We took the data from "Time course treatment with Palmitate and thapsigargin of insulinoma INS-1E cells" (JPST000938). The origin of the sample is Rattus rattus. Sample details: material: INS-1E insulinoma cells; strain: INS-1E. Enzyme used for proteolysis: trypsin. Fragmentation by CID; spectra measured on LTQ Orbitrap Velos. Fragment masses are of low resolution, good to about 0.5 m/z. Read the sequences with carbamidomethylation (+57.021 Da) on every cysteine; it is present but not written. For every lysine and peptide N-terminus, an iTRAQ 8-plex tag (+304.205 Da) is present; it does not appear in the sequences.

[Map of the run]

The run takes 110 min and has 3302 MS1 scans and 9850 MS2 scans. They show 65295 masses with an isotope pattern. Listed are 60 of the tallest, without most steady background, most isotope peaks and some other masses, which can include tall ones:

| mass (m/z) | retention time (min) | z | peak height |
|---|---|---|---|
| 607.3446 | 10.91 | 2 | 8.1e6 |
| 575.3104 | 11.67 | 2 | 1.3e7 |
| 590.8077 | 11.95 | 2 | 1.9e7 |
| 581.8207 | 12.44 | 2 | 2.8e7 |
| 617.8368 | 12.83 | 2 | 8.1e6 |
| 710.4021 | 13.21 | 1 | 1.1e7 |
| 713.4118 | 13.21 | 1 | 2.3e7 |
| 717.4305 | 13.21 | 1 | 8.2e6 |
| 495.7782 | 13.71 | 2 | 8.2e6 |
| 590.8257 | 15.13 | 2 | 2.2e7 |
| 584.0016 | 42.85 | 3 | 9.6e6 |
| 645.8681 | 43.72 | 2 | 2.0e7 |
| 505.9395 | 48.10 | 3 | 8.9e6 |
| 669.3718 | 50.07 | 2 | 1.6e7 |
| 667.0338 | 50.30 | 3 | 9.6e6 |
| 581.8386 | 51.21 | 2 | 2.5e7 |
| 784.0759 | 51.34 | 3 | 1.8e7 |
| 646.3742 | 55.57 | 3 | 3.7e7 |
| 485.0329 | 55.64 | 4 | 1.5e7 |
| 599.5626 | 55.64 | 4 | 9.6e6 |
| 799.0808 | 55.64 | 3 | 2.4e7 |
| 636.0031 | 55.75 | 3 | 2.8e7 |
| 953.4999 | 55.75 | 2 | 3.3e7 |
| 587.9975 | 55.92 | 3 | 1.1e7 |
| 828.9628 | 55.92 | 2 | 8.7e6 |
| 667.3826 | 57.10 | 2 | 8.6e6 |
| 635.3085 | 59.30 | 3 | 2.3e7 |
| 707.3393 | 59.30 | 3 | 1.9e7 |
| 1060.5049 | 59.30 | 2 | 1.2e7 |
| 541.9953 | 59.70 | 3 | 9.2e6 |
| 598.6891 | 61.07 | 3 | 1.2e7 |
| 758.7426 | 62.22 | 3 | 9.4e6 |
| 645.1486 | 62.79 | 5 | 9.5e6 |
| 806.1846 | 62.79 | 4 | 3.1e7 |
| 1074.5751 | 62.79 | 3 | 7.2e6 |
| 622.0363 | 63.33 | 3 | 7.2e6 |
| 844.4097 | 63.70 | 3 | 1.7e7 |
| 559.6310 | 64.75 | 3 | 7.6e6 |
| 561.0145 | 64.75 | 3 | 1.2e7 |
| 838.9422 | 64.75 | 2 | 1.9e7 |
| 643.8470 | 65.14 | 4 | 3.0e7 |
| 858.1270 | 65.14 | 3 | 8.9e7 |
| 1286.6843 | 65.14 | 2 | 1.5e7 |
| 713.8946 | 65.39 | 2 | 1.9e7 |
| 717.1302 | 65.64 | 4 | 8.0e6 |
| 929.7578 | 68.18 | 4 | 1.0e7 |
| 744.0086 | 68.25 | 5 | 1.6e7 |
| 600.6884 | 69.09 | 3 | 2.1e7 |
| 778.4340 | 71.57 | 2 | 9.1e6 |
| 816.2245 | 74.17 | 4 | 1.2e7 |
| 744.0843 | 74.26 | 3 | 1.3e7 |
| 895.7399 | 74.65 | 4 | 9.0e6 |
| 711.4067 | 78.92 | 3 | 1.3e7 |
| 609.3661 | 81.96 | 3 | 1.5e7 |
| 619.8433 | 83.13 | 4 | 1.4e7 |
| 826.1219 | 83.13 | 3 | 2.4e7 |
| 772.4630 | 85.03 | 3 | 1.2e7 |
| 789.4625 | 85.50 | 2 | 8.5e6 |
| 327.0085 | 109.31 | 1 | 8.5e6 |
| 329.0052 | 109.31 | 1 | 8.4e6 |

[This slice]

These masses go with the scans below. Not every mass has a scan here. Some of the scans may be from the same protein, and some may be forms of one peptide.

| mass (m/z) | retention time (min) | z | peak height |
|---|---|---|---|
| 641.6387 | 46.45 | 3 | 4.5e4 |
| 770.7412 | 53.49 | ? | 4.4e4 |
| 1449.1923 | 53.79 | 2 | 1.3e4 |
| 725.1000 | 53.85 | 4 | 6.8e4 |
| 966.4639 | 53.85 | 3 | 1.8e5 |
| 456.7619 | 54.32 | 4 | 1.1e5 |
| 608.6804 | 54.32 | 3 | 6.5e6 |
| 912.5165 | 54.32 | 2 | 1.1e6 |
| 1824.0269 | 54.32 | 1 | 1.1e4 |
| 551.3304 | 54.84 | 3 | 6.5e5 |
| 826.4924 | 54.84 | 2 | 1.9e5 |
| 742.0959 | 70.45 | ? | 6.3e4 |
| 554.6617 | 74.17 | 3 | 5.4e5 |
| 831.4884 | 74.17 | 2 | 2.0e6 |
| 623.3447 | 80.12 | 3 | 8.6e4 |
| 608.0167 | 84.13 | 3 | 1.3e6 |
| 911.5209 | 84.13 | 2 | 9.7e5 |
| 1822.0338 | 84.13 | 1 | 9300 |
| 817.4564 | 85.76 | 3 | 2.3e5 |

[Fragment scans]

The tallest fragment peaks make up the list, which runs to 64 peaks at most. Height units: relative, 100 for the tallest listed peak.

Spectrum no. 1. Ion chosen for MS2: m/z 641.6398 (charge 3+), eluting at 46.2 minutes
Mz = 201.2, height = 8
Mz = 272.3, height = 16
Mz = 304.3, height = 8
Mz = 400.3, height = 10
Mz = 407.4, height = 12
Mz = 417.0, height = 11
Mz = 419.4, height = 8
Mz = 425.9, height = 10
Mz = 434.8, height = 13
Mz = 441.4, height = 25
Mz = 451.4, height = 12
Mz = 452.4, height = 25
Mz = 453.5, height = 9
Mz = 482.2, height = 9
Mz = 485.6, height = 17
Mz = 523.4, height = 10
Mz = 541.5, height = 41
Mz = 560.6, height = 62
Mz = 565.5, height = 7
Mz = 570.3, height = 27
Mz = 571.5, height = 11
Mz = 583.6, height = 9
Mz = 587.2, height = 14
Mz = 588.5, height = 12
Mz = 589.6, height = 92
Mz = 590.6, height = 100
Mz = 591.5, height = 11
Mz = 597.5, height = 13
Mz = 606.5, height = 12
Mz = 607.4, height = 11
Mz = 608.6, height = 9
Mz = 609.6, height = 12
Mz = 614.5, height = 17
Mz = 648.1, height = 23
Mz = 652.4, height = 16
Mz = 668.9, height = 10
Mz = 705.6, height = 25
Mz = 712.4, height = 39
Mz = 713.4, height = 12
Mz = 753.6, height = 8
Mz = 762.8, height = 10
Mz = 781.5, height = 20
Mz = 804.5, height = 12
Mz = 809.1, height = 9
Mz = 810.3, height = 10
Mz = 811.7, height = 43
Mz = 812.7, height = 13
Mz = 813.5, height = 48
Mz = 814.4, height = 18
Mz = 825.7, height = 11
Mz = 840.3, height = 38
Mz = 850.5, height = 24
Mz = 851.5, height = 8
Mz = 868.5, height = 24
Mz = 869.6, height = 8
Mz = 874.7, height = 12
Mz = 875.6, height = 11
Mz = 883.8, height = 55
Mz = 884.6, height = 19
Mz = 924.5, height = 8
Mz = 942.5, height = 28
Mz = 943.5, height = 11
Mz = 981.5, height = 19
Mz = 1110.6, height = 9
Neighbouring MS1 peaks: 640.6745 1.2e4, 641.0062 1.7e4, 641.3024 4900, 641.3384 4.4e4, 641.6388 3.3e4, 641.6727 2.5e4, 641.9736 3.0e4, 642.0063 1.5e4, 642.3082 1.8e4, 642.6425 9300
Peak identities: {"304.3": "y2 +ER", "441.4": "y3 +H", "570.3": "y4 +E", "712.4": "y6 +AA", "813.5": "y7 +T", "407.4": "y7++", "942.5": "y8 +E", "452.4": "b1 +M(ox)", "523.4": "b2 +A", "652.4": "b3 +E", "781.5": "b4 +E", "868.5": "b5 +S", "981.5": "b6 +L", "1110.6": "b7 +E", "606.5": "b8++ +T", "924.5": "y8-H2O", "597.5": "b8-H2O++", "453.5": "b1 M+1", "571.5": "y4 M+1", "713.4": "y6 M+1", "814.4": "y7 M+1", "869.6": "b5 M+1", "943.5": "y8 M+1"}
Candidates, best first:
1) M(ox)AEESLETAAEHER (prob. 99%)

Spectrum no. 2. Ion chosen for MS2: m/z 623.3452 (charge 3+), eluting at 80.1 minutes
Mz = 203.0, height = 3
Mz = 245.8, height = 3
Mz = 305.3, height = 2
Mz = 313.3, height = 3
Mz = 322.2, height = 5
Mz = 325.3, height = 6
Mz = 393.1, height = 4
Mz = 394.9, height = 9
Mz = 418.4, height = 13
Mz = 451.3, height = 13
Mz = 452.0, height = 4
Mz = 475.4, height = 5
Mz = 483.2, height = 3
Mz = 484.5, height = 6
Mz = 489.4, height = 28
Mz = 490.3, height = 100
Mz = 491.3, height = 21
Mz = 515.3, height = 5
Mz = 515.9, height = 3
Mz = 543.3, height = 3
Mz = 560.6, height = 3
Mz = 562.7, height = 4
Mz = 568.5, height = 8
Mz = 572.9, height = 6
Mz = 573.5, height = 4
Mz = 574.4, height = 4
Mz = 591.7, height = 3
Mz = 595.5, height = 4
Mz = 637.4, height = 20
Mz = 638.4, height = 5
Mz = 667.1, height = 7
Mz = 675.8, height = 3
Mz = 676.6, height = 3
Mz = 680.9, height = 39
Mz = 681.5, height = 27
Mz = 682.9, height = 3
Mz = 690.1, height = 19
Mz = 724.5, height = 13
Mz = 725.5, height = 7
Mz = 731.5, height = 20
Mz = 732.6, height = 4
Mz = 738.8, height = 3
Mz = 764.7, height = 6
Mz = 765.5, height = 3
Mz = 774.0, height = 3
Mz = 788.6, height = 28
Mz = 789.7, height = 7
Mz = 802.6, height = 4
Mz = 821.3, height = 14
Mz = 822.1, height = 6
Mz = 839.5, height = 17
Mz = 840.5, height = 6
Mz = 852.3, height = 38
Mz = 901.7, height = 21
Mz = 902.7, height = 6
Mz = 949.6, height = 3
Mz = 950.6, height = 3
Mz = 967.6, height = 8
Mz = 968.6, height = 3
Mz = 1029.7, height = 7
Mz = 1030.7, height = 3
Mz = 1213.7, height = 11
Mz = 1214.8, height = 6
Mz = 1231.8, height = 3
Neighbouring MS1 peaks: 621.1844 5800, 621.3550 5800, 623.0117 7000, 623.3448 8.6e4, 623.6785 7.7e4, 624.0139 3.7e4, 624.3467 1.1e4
Peak identities: {"322.2": "y2 +RF", "490.3": "y4 +PA", "637.4": "y5 +F", "724.5": "y6 +S", "839.5": "y7 +D", "967.6": "y8 +Q", "484.5": "y8++", "418.4": "b1 +L", "489.4": "b2 +A", "731.5": "b4 +IE", "788.6": "b5 +G", "394.9": "b5++", "901.7": "b6 +L", "451.3": "b6++", "1029.7": "b7 +Q", "1231.8": "b9 +DS", "690.1": "b10++ +F", "774.0": "b12++ +PA", "852.3": "b13++ +R", "305.3": "y2-NH3", "1213.7": "b9-H2O", "680.9": "b10-H2O++", "491.3": "y4 M+1", "638.4": "y5 M+1", "725.5": "y6 M+1", "732.6": "b4 M+1", "789.7": "b5 M+1", "840.5": "y7 M+1", "902.7": "b6 M+1", "968.6": "y8 M+1", "1030.7": "b7 M+1"}
Candidates, best first:
1) LAIEGLQDSFPARF (prob. 99%)

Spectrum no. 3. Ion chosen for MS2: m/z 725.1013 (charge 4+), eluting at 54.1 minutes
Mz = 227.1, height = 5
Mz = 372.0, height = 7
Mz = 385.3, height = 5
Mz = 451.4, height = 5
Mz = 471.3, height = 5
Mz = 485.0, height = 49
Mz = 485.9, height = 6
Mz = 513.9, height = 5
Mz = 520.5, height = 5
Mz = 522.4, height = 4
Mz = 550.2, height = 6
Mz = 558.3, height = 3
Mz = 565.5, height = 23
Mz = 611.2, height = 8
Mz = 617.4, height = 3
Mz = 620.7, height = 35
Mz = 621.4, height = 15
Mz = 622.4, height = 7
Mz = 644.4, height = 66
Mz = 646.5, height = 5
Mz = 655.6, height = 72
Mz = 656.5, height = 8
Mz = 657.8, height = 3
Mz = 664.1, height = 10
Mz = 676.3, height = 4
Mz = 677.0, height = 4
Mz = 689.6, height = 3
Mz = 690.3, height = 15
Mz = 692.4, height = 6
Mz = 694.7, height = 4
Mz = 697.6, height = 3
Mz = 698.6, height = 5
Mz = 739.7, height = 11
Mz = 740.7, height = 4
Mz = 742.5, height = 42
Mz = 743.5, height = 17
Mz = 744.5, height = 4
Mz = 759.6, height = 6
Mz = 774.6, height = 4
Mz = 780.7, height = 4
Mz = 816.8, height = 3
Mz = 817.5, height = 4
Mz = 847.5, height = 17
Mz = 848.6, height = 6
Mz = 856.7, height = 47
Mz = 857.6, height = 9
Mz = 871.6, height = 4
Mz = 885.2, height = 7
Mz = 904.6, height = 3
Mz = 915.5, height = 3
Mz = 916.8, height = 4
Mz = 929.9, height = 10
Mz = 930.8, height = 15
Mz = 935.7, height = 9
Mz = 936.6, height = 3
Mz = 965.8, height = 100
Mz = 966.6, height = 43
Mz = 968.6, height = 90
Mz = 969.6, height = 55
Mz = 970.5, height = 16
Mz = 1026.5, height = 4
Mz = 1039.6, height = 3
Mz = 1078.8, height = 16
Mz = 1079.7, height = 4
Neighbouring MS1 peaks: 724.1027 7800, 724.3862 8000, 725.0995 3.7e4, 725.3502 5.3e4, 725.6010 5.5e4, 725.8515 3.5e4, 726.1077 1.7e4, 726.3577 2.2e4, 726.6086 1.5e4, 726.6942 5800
Peak identities: {"471.3": "y5", "558.3": "y6 +S", "742.5": "y8 +PS", "871.6": "y9 +E", "968.6": "y10 +P", "485.0": "y10++", "1039.6": "y11 +A", "1026.5": "b6", "655.6": "b9++ +SPV", "739.7": "b11++ +PA", "856.7": "b13++ +SM(ox)", "929.9": "b14++ +F", "965.8": "b15++ +A", "1078.8": "b17++ +PE", "617.4": "b3-H3PO4", "690.3": "b11-H3PO4++", "847.5": "b13-H2O++", "916.8": "b15-H3PO4++", "743.5": "y8 M+1", "969.6": "y10 M+1"}
Candidates, best first:
1) SRS(ph)PVDSPVPASM(ox)FAPEPSSPGAAR (prob. 55%)
2) S(ph)RSPVDSPVPASM(ox)FAPEPSSPGAAR (prob. 15%)
3) SRSPVDS(ph)PVPASM(ox)FAPEPSSPGAAR (prob. 15%)

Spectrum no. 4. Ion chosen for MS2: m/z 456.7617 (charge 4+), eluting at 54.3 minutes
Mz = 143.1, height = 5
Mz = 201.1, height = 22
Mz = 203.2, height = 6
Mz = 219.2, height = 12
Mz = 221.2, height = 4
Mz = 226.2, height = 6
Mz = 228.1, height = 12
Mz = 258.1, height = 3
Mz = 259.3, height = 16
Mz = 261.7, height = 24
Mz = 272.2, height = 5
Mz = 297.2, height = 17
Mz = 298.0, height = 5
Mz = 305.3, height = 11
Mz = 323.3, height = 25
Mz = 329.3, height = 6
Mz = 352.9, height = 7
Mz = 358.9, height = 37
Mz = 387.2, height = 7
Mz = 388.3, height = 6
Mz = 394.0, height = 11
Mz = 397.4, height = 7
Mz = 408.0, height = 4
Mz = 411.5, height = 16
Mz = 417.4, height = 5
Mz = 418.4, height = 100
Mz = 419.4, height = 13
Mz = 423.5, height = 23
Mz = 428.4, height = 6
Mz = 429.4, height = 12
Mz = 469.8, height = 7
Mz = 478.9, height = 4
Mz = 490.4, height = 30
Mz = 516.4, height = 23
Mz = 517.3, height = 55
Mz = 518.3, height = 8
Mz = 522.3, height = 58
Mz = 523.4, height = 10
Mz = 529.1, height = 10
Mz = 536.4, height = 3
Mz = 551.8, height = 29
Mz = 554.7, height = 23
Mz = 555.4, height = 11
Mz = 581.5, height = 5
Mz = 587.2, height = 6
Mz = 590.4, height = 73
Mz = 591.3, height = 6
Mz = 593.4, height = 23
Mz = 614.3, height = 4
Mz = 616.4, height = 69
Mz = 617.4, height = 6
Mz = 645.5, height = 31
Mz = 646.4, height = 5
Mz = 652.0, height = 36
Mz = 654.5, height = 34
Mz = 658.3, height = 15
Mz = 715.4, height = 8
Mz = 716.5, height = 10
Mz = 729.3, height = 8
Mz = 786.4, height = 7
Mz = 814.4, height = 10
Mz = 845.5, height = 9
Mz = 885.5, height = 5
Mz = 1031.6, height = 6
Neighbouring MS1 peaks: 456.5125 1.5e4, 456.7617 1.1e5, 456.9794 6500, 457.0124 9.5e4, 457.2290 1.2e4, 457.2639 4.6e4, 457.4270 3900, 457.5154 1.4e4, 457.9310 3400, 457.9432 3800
Peak identities: {"226.2": "y1++ +K", "522.3": "y2 +A", "261.7": "y2++", "593.4": "y3 +A", "297.2": "y3++", "397.4": "y5++ +AE", "490.4": "y7++ +GE", "554.7": "y8++ +E", "590.4": "y9++ +A", "654.5": "y10++ +Q", "418.4": "b1 +I", "517.3": "b2 +V", "259.3": "b2++", "645.5": "b3 +Q", "323.3": "b3++", "716.5": "b4 +A", "358.9": "b4++", "845.5": "b5 +E", "1031.6": "b7 +GE", "516.4": "b7++", "551.8": "b8++ +A", "616.4": "b9++ +E", "652.0": "b10++ +A", "885.5": "b6-NH3", "419.4": "b1 M+1", "518.3": "b2 M+1", "523.4": "y2 M+1", "646.4": "b3 M+1"}
Candidates, best first:
1) IVQAEGEAEAAK (prob. 99%)

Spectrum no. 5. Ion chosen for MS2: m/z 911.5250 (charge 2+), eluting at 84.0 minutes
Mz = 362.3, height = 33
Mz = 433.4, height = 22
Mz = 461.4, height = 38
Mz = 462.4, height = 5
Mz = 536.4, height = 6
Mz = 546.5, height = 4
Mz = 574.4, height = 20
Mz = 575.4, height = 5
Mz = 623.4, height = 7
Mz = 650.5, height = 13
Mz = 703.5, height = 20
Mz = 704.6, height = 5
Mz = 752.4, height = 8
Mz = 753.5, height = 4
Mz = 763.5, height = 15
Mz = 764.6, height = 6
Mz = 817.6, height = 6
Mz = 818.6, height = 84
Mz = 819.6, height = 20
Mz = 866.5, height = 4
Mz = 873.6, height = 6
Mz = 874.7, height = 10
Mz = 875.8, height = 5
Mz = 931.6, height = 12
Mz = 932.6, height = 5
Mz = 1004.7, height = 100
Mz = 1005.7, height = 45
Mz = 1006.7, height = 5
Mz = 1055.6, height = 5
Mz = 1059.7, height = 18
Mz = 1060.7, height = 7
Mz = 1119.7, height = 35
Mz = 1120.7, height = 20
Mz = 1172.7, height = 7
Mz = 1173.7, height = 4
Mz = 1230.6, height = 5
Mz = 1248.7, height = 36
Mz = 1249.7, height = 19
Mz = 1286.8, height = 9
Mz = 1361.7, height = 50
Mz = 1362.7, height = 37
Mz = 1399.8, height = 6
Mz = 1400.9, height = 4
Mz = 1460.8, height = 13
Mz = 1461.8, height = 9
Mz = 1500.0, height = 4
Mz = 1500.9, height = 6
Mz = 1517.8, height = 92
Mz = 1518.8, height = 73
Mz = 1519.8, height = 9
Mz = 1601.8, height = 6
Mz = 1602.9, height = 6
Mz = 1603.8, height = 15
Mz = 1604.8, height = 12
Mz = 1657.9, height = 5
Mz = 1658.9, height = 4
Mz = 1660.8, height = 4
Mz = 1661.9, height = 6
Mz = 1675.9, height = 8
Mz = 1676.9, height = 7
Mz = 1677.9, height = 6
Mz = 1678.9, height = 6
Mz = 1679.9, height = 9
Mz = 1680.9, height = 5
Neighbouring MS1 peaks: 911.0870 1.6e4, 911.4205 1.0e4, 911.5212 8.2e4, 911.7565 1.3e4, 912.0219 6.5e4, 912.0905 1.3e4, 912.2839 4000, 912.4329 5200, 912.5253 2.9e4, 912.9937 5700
Peak identities: {"536.4": "y4", "650.5": "y5 +N", "763.5": "y6 +L", "1004.7": "y8 +IQ", "1119.7": "y9 +D", "1248.7": "y10 +E", "1361.7": "y11 +L", "1460.8": "y12 +V", "362.3": "b1 +G", "461.4": "b2 +V", "574.4": "b3 +L", "703.5": "b4 +E", "818.6": "b5 +D", "931.6": "b6 +I", "1059.7": "b7 +Q", "1172.7": "b8 +L", "1286.8": "b9 +N", "1399.8": "b10 +L", "873.6": "y7-H2O", "1230.6": "y10-H2O", "433.4": "a2", "546.5": "a3", "462.4": "b2 M+1", "575.4": "b3 M+1", "704.6": "b4 M+1", "764.6": "y6 M+1", "819.6": "b5 M+1", "932.6": "b6 M+1", "1005.7": "y8 M+1", "1060.7": "b7 M+1", "1120.7": "y9 M+1", "1173.7": "b8 M+1", "1249.7": "y10 M+1", "1362.7": "y11 M+1", "1400.9": "b10 M+1", "1461.8": "y12 M+1"}
Candidates, best first:
1) GVLEDIQLNLFTR (prob. 99%)

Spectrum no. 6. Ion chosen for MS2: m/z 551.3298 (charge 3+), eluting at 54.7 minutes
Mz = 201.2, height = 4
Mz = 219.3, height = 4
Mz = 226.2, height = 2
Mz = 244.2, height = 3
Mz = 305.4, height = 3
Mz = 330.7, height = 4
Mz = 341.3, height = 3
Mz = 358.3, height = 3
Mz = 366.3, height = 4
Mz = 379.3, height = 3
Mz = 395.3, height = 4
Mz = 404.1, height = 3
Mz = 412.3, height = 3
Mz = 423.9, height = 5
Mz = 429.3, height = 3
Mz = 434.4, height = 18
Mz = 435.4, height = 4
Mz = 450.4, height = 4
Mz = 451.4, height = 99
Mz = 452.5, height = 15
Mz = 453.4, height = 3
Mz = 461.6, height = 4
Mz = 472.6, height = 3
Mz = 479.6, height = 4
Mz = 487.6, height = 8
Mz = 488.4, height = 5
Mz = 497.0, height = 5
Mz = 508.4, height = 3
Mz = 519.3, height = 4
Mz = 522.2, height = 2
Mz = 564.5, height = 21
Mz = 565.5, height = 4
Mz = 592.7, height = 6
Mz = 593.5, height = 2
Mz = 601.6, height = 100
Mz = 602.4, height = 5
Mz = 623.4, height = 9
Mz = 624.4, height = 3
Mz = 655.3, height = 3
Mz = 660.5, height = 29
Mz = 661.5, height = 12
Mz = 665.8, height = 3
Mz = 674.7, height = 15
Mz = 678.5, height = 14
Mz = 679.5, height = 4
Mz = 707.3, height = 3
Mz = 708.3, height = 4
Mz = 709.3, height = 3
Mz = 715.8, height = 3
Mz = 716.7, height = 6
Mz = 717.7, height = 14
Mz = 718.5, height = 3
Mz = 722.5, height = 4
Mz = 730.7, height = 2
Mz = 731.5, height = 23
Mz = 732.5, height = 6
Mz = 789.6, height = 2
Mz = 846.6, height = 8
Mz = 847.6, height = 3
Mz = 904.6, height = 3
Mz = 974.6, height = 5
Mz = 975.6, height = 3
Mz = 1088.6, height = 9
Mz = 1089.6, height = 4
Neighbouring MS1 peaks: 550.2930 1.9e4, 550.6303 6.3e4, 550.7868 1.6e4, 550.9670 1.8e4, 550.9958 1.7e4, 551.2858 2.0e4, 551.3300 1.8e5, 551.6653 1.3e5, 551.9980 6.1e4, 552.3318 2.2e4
Peak identities: {"451.4": "y1 +K", "564.5": "y2 +L", "678.5": "y3 +N", "497.0": "y6++ +ADQ", "434.4": "b1 +E", "660.5": "b3 +LL", "731.5": "b4 +A", "366.3": "b4++", "846.6": "b5 +D", "423.9": "b5++", "974.6": "b6 +Q", "1088.6": "b7 +N", "601.6": "b8++ +L", "789.6": "y4-NH3", "904.6": "y5-NH3", "435.4": "b1 M+1", "452.5": "y1 M+1", "565.5": "y2 M+1", "679.5": "y3 M+1", "732.5": "b4 M+1", "847.6": "b5 M+1", "1089.6": "b7 M+1"}
Candidates, best first:
1) ELLADQNLK (prob. 99%)

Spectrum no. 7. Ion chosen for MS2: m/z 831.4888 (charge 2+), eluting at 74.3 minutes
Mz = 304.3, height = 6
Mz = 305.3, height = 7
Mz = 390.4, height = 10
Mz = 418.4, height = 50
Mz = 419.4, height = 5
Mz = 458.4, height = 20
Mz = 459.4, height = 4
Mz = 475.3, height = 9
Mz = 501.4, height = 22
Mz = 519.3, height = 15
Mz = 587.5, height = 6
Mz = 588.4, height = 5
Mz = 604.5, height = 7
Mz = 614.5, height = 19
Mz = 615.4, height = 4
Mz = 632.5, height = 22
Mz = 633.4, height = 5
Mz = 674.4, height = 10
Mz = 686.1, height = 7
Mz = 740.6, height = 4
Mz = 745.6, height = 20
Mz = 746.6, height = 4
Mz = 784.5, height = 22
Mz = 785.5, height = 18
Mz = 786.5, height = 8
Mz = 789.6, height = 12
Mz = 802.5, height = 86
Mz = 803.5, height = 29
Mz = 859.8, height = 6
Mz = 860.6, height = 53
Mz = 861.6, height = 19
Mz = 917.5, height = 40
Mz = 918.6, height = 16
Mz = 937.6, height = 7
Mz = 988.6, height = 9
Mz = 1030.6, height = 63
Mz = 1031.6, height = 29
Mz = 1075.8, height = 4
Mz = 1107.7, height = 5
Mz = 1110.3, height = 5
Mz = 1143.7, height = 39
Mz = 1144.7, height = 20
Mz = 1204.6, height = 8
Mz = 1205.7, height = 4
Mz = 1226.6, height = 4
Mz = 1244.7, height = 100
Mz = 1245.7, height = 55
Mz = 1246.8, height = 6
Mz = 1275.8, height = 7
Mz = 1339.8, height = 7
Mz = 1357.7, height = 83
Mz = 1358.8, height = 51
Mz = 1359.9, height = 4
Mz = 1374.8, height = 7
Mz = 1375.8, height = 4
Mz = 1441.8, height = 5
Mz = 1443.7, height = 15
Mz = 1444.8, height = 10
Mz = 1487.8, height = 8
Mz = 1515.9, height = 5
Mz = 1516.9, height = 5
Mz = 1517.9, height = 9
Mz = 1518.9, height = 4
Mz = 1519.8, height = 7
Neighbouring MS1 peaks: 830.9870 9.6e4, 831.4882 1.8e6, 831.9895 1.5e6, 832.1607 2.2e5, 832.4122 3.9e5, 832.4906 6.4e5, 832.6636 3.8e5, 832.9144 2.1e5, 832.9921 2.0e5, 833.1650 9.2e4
Peak identities: {"458.4": "y4", "587.5": "y5 +E", "674.4": "y6 +S", "802.5": "y7 +Q", "917.5": "y8 +D", "1030.6": "y9 +L", "1143.7": "y10 +I", "1244.7": "y11 +T", "418.4": "b1 +L", "519.3": "b2 +T", "632.5": "b3 +I", "745.6": "b4 +L", "860.6": "b5 +D", "988.6": "b6 +Q", "1075.8": "b7 +S", "1204.6": "b8 +E", "1275.8": "b9 +A", "1374.8": "b10 +V", "1487.8": "b11 +I", "784.5": "y7-H2O", "1226.6": "y11-H2O", "501.4": "b2-H2O", "614.5": "b3-H2O", "390.4": "a1", "604.5": "a3", "419.4": "b1 M+1", "633.4": "b3 M+1", "746.6": "b4 M+1", "803.5": "y7 M+1", "861.6": "b5 M+1", "918.6": "y8 M+1", "1031.6": "y9 M+1", "1144.7": "y10 M+1", "1205.7": "b8 M+1", "1245.7": "y11 M+1", "1375.8": "b10 M+1"}
Candidates, best first:
1) LTILDQSEAVIR (prob. 99%)

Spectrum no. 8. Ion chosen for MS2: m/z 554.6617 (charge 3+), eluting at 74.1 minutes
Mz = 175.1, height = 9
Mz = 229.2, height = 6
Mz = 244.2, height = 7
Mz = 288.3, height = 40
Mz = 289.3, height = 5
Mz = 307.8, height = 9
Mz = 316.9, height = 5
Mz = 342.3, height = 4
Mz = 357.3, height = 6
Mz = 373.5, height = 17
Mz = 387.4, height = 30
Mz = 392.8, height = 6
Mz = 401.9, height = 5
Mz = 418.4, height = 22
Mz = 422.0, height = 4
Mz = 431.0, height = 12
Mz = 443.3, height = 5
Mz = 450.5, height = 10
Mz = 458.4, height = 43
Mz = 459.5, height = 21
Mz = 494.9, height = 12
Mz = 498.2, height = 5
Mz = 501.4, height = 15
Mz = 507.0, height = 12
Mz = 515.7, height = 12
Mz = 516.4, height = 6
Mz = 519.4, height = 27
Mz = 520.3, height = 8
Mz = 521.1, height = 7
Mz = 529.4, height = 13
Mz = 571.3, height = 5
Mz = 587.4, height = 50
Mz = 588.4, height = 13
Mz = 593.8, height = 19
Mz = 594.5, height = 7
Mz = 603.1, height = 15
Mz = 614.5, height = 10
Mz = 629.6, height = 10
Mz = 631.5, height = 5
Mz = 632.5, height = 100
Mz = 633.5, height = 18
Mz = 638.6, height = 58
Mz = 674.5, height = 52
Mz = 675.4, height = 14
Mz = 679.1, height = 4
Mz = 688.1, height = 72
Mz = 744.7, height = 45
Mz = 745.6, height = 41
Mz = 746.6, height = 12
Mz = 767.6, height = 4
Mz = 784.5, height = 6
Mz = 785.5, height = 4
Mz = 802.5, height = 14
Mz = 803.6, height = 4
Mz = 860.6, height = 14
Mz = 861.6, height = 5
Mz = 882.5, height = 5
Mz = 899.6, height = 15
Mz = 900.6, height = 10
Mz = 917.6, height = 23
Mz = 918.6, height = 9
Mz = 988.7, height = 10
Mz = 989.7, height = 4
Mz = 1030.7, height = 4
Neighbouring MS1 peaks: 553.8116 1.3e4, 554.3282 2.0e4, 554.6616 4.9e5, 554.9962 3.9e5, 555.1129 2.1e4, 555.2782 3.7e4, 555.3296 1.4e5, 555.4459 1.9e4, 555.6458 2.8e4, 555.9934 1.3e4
The same neutral mass as scan 7, in a different charge state and at about the same time. The peaks in common include that scan's b5, b6, y4, y5, y6, y7, y8 and y9.
Peak identities: {"175.1": "y1 +R", "288.3": "y2 +I", "387.4": "y3 +V", "458.4": "y4 +A", "587.4": "y5 +E", "674.5": "y6 +S", "802.5": "y7 +Q", "401.9": "y7++", "917.6": "y8 +D", "1030.7": "y9 +L", "515.7": "y9++", "418.4": "b1 +L", "519.4": "b2 +T", "632.5": "b3 +I", "373.5": "b4++ +L", "860.6": "b5 +D", "431.0": "b5++", "988.7": "b6 +Q", "494.9": "b6++", "603.1": "b8++ +SE", "638.6": "b9++ +A", "688.1": "b10++ +V", "744.7": "b11++ +I", "784.5": "y7-H2O", "392.8": "y7-H2O++", "450.5": "y8-H2O++", "507.0": "y9-H2O++", "501.4": "b2-H2O", "614.5": "b3-H2O", "529.4": "b7-H2O++", "629.6": "b9-H2O++", "679.1": "b10-H2O++", "520.3": "b2 M+1", "588.4": "y5 M+1", "633.5": "b3 M+1", "675.4": "y6 M+1", "803.6": "y7 M+1", "861.6": "b5 M+1", "918.6": "y8 M+1", "989.7": "b6 M+1"}
Candidates, best first:
1) LTILDQSEAVIR (prob. 99%)

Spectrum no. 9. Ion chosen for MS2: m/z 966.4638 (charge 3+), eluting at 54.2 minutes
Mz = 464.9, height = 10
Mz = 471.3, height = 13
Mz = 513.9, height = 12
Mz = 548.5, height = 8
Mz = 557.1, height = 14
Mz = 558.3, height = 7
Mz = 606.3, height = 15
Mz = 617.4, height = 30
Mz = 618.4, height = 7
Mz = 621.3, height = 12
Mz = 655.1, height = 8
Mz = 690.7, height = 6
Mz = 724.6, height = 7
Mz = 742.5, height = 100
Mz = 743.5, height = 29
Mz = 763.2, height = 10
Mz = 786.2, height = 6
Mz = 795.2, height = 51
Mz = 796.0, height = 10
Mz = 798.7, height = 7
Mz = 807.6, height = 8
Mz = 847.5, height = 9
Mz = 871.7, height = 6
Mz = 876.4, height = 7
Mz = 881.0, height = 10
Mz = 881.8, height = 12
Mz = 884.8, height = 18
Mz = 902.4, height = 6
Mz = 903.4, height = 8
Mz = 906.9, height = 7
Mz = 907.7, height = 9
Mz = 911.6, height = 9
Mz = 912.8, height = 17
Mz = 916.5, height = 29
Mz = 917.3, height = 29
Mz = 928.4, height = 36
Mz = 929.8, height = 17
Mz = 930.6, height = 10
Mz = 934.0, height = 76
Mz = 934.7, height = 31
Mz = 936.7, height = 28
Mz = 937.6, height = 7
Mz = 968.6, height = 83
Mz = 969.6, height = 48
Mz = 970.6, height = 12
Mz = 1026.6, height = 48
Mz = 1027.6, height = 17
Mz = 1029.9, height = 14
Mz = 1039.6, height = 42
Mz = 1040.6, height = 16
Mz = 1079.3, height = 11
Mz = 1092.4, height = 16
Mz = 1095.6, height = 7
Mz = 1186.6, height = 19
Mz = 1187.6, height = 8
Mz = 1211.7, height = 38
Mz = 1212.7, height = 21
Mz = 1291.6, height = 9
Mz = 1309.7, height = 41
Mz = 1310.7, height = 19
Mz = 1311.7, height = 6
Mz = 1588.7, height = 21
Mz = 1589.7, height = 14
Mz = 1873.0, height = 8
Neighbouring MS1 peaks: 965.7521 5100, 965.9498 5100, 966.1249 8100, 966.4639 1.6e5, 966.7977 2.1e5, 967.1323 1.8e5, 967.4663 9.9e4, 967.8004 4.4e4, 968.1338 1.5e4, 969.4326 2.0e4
Peak identities: {"471.3": "y5", "742.5": "y8 +PSS", "968.6": "y10 +PE", "1039.6": "y11 +A", "1186.6": "y12 +F", "1588.7": "y16", "795.2": "y16++", "936.7": "y19++ +SPV", "1092.4": "y22++ +PVD", "548.5": "b2 +SR", "911.6": "b5 +S(ph)PV", "1026.6": "b6 +D", "513.9": "b6++", "1309.7": "b9 +SPV", "929.8": "b14++", "617.4": "b3-H3PO4", "464.9": "b6-H3PO4++", "1095.6": "b7-H2O", "1211.7": "b9-H3PO4", "655.1": "b10-H3PO4++", "690.7": "b11-H3PO4++", "807.6": "b13-H3PO4++", "847.5": "b13-H2O++", "881.0": "b14-H3PO4++", "916.5": "b15-H3PO4++", "1029.9": "b17-H3PO4++", "557.1": "b8-H3PO4++ or b7++", "934.0": "precursor-H3PO4+++", "618.4": "b3-H3PO4 M+1", "743.5": "y8 M+1", "969.6": "y10 M+1", "1027.6": "b6 M+1", "1040.6": "y11 M+1", "1187.6": "y12 M+1", "1212.7": "b9-H3PO4 M+1", "1310.7": "b9 M+1", "1589.7": "y16 M+1"}
Candidates, best first:
1) SRS(ph)PVDSPVPASM(ox)FAPEPSSPGAAR (prob. 90%)

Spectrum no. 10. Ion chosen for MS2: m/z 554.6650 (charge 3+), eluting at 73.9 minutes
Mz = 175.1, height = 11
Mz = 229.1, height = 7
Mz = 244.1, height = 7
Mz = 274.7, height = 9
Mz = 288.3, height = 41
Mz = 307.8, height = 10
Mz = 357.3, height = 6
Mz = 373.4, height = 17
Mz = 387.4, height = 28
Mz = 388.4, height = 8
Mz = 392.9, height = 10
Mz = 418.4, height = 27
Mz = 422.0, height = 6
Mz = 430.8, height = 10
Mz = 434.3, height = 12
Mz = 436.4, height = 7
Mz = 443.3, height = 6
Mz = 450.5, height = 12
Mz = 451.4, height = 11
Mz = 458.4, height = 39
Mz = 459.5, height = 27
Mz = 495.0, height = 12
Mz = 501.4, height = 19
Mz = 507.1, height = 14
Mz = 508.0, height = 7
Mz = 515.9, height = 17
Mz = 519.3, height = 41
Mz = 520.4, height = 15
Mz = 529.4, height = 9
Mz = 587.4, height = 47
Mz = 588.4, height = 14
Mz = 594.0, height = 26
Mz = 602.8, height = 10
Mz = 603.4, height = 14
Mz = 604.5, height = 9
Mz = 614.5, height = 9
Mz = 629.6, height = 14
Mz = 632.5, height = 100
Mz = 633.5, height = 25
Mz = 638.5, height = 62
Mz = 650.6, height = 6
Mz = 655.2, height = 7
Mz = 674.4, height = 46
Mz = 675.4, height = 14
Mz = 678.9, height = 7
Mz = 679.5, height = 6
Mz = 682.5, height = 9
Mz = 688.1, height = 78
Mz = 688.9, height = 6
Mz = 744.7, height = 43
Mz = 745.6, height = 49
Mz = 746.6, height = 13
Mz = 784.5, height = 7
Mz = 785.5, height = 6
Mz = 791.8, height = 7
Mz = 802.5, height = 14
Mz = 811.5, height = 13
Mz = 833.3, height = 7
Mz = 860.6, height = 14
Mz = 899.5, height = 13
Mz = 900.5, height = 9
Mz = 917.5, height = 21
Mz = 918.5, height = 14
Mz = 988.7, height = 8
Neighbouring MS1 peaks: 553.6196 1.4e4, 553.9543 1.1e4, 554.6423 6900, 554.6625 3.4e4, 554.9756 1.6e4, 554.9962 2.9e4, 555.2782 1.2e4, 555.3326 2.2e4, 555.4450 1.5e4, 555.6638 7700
The same precursor as scan 8 and at about the same time. The peaks in common include scan 8's y2, y3, y4, y5, y6, y7, y8 and y9++.
Peak identities: {"175.1": "y1 +R", "288.3": "y2 +I", "387.4": "y3 +V", "458.4": "y4 +A", "587.4": "y5 +E", "674.4": "y6 +S", "802.5": "y7 +Q", "917.5": "y8 +D", "515.9": "y9++ +L", "418.4": "b1 +L", "519.3": "b2 +T", "632.5": "b3 +I", "745.6": "b4 +L", "860.6": "b5 +D", "988.7": "b6 +Q", "495.0": "b6++", "602.8": "b8++ +SE", "638.5": "b9++ +A", "688.1": "b10++ +V", "744.7": "b11++ +I", "784.5": "y7-H2O", "899.5": "y8-H2O", "450.5": "y8-H2O++", "501.4": "b2-H2O", "529.4": "b7-H2O++", "594.0": "b8-H2O++", "629.6": "b9-H2O++", "678.9": "b10-H2O++", "388.4": "y3 M+1", "520.4": "b2 M+1", "588.4": "y5 M+1", "633.5": "b3 M+1", "675.4": "y6 M+1", "746.6": "b4 M+1", "900.5": "y8-H2O M+1", "918.5": "y8 M+1"}
Candidates, best first:
1) LTILDQSEAVIR (prob. 90%)

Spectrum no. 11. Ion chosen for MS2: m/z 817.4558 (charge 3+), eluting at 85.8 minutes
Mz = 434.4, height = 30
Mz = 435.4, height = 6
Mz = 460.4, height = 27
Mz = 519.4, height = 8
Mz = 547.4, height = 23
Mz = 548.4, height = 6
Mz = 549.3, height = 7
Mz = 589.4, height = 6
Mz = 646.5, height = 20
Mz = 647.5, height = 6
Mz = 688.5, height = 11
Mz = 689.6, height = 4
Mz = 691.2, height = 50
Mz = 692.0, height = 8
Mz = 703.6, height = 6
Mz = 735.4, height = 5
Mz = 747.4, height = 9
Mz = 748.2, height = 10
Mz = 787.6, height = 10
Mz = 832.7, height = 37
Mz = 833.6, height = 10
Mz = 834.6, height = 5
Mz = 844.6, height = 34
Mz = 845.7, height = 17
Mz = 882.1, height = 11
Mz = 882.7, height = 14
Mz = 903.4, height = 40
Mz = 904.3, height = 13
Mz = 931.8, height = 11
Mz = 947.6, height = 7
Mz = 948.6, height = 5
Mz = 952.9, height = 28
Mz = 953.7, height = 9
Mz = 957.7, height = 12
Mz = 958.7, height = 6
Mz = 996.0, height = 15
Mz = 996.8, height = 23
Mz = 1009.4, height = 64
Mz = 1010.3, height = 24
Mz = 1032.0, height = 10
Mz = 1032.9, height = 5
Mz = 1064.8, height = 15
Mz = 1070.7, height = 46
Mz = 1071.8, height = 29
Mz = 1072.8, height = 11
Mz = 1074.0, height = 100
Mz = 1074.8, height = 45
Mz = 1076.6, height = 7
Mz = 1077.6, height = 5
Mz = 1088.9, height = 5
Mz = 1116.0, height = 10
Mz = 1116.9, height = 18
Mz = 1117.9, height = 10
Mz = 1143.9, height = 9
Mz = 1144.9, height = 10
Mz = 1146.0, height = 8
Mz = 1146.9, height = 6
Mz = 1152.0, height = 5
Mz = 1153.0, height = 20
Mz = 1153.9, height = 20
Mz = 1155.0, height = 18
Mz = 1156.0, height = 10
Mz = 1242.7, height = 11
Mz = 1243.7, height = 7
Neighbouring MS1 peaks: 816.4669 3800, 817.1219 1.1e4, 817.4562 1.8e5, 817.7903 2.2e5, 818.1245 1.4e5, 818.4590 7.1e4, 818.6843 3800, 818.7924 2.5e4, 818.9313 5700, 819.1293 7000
Peak identities: {"460.4": "y4", "589.4": "y5 +E", "688.5": "y6 +V", "787.6": "y7 +V", "844.6": "y8 +G", "957.7": "y9 +I", "1070.7": "y10 +L", "1242.7": "y12 +GD", "903.4": "y17++", "952.9": "y18++ +V", "1009.4": "y19++ +L", "434.4": "b1 +E", "547.4": "b2 +L", "646.5": "b3 +V", "703.6": "b4 +G", "691.2": "b10++", "747.4": "b11++ +L", "882.1": "b14++ +IGV", "931.8": "b15++ +V", "1032.0": "b17++ +EA", "519.4": "a2", "832.7": "b13++ or b5", "435.4": "b1 M+1", "548.4": "b2 M+1", "647.5": "b3 M+1", "689.6": "y6 M+1", "845.7": "y8 M+1", "958.7": "y9 M+1", "1071.8": "y10 M+1", "1243.7": "y12 M+1"}
Candidates, best first:
1) ELVGEYGRGDLIGVVEALTR (prob. 99%)

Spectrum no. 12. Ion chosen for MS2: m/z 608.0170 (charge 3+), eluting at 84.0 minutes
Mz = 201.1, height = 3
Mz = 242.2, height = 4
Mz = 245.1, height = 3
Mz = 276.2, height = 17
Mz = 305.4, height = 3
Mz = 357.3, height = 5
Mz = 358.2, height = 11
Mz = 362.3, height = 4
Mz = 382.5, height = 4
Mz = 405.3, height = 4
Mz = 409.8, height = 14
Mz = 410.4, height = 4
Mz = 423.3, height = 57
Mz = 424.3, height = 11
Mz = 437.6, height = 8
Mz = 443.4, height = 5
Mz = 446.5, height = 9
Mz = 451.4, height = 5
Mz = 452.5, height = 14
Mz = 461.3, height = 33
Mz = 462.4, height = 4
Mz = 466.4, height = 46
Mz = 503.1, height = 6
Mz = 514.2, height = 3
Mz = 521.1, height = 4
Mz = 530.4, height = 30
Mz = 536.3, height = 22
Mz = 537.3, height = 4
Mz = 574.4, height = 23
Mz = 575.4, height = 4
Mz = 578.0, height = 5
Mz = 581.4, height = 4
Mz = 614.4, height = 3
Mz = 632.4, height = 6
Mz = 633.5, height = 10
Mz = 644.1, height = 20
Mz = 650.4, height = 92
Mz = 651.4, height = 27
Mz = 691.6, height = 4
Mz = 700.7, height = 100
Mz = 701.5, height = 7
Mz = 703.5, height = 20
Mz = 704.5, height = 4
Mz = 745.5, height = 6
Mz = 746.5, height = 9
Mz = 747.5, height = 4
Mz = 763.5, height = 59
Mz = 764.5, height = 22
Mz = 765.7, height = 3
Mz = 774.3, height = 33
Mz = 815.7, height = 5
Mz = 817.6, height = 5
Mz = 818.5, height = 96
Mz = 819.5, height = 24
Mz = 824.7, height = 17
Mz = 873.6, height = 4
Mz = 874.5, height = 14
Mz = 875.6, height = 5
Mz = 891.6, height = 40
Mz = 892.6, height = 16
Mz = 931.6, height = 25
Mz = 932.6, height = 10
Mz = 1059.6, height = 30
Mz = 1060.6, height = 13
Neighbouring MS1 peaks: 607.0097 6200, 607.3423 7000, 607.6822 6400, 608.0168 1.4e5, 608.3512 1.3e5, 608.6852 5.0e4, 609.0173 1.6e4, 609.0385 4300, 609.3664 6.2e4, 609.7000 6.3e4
The same neutral mass as scan 5, in a different charge state and at about the same time. Shared peaks include scan 5's b3, b4, b5, b6, b7, y4, y5 and y6.
Peak identities: {"276.2": "y2 +TR", "423.3": "y3 +F", "536.3": "y4 +L", "650.4": "y5 +N", "763.5": "y6 +L", "382.5": "y6++", "891.6": "y7 +Q", "446.5": "y7++", "503.1": "y8++ +I", "362.3": "b1 +G", "461.3": "b2 +V", "574.4": "b3 +L", "703.5": "b4 +E", "818.5": "b5 +D", "409.8": "b5++", "931.6": "b6 +I", "466.4": "b6++", "1059.6": "b7 +Q", "530.4": "b7++", "644.1": "b9++ +LN", "700.7": "b10++ +L", "774.3": "b11++ +F", "824.7": "b12++ +T", "405.3": "y3-H2O", "632.4": "y5-H2O", "633.5": "y5-NH3", "745.5": "y6-H2O", "746.5": "y6-NH3", "874.5": "y7-NH3", "443.4": "b2-H2O", "578.0": "b8-H2O++", "691.6": "b10-H2O++", "815.7": "b12-H2O++", "424.3": "y3 M+1", "462.4": "b2 M+1", "537.3": "y4 M+1", "575.4": "b3 M+1", "651.4": "y5 M+1", "704.5": "b4 M+1", "747.5": "y6-NH3 M+1", "764.5": "y6 M+1", "819.5": "b5 M+1", "875.6": "y7-NH3 M+1", "892.6": "y7 M+1", "932.6": "b6 M+1", "1060.6": "b7 M+1"}
Candidates, best first:
1) GVLEDIQLNLFTR (prob. 99%)

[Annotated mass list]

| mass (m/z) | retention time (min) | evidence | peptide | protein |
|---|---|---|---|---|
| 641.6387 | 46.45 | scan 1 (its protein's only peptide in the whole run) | M(ox)AEESLETAAEHER | Exoc6b (rests on one peptide) |
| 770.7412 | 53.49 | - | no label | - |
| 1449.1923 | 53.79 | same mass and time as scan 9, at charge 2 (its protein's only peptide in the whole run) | SRS(ph)PVDSPVPASM(ox)FAPEPSSPGAAR | Gtpbp1 (rests on one peptide) |
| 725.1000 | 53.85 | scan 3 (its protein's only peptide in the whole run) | SRS(ph)PVDSPVPASM(ox)FAPEPSSPGAAR (site uncertain) | Gtpbp1 (rests on one peptide) |
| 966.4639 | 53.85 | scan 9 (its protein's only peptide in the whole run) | SRS(ph)PVDSPVPASM(ox)FAPEPSSPGAAR | Gtpbp1 (rests on one peptide) |
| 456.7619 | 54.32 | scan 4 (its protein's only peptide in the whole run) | IVQAEGEAEAAK | Phb2 (rests on one peptide) |
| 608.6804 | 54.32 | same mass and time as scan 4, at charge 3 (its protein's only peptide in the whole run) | IVQAEGEAEAAK | Phb2 (rests on one peptide) |
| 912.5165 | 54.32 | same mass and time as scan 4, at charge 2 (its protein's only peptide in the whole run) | IVQAEGEAEAAK | Phb2 (rests on one peptide) |
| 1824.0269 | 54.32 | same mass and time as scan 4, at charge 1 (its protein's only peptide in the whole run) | IVQAEGEAEAAK | Phb2 (rests on one peptide) |
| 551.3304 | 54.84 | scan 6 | ELLADQNLK | Rrp1b |
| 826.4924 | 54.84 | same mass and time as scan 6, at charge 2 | ELLADQNLK | Rrp1b |
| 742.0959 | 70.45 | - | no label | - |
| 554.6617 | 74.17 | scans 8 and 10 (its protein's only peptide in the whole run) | LTILDQSEAVIR | Traf6 (rests on one peptide) |
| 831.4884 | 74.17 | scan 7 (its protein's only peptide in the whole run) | LTILDQSEAVIR | Traf6 (rests on one peptide) |
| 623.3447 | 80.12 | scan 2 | LAIEGLQDSFPARF | Clvs1 (or a close relative) |
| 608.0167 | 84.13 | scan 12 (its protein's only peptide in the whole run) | GVLEDIQLNLFTR | Eprs1 (rests on one peptide) |
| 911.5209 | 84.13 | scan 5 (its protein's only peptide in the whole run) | GVLEDIQLNLFTR | Eprs1 (rests on one peptide) |
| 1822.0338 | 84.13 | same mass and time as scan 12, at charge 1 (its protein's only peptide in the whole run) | GVLEDIQLNLFTR | Eprs1 (rests on one peptide) |
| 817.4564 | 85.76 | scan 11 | ELVGEYGRGDLIGVVEALTR | Pnpla6 |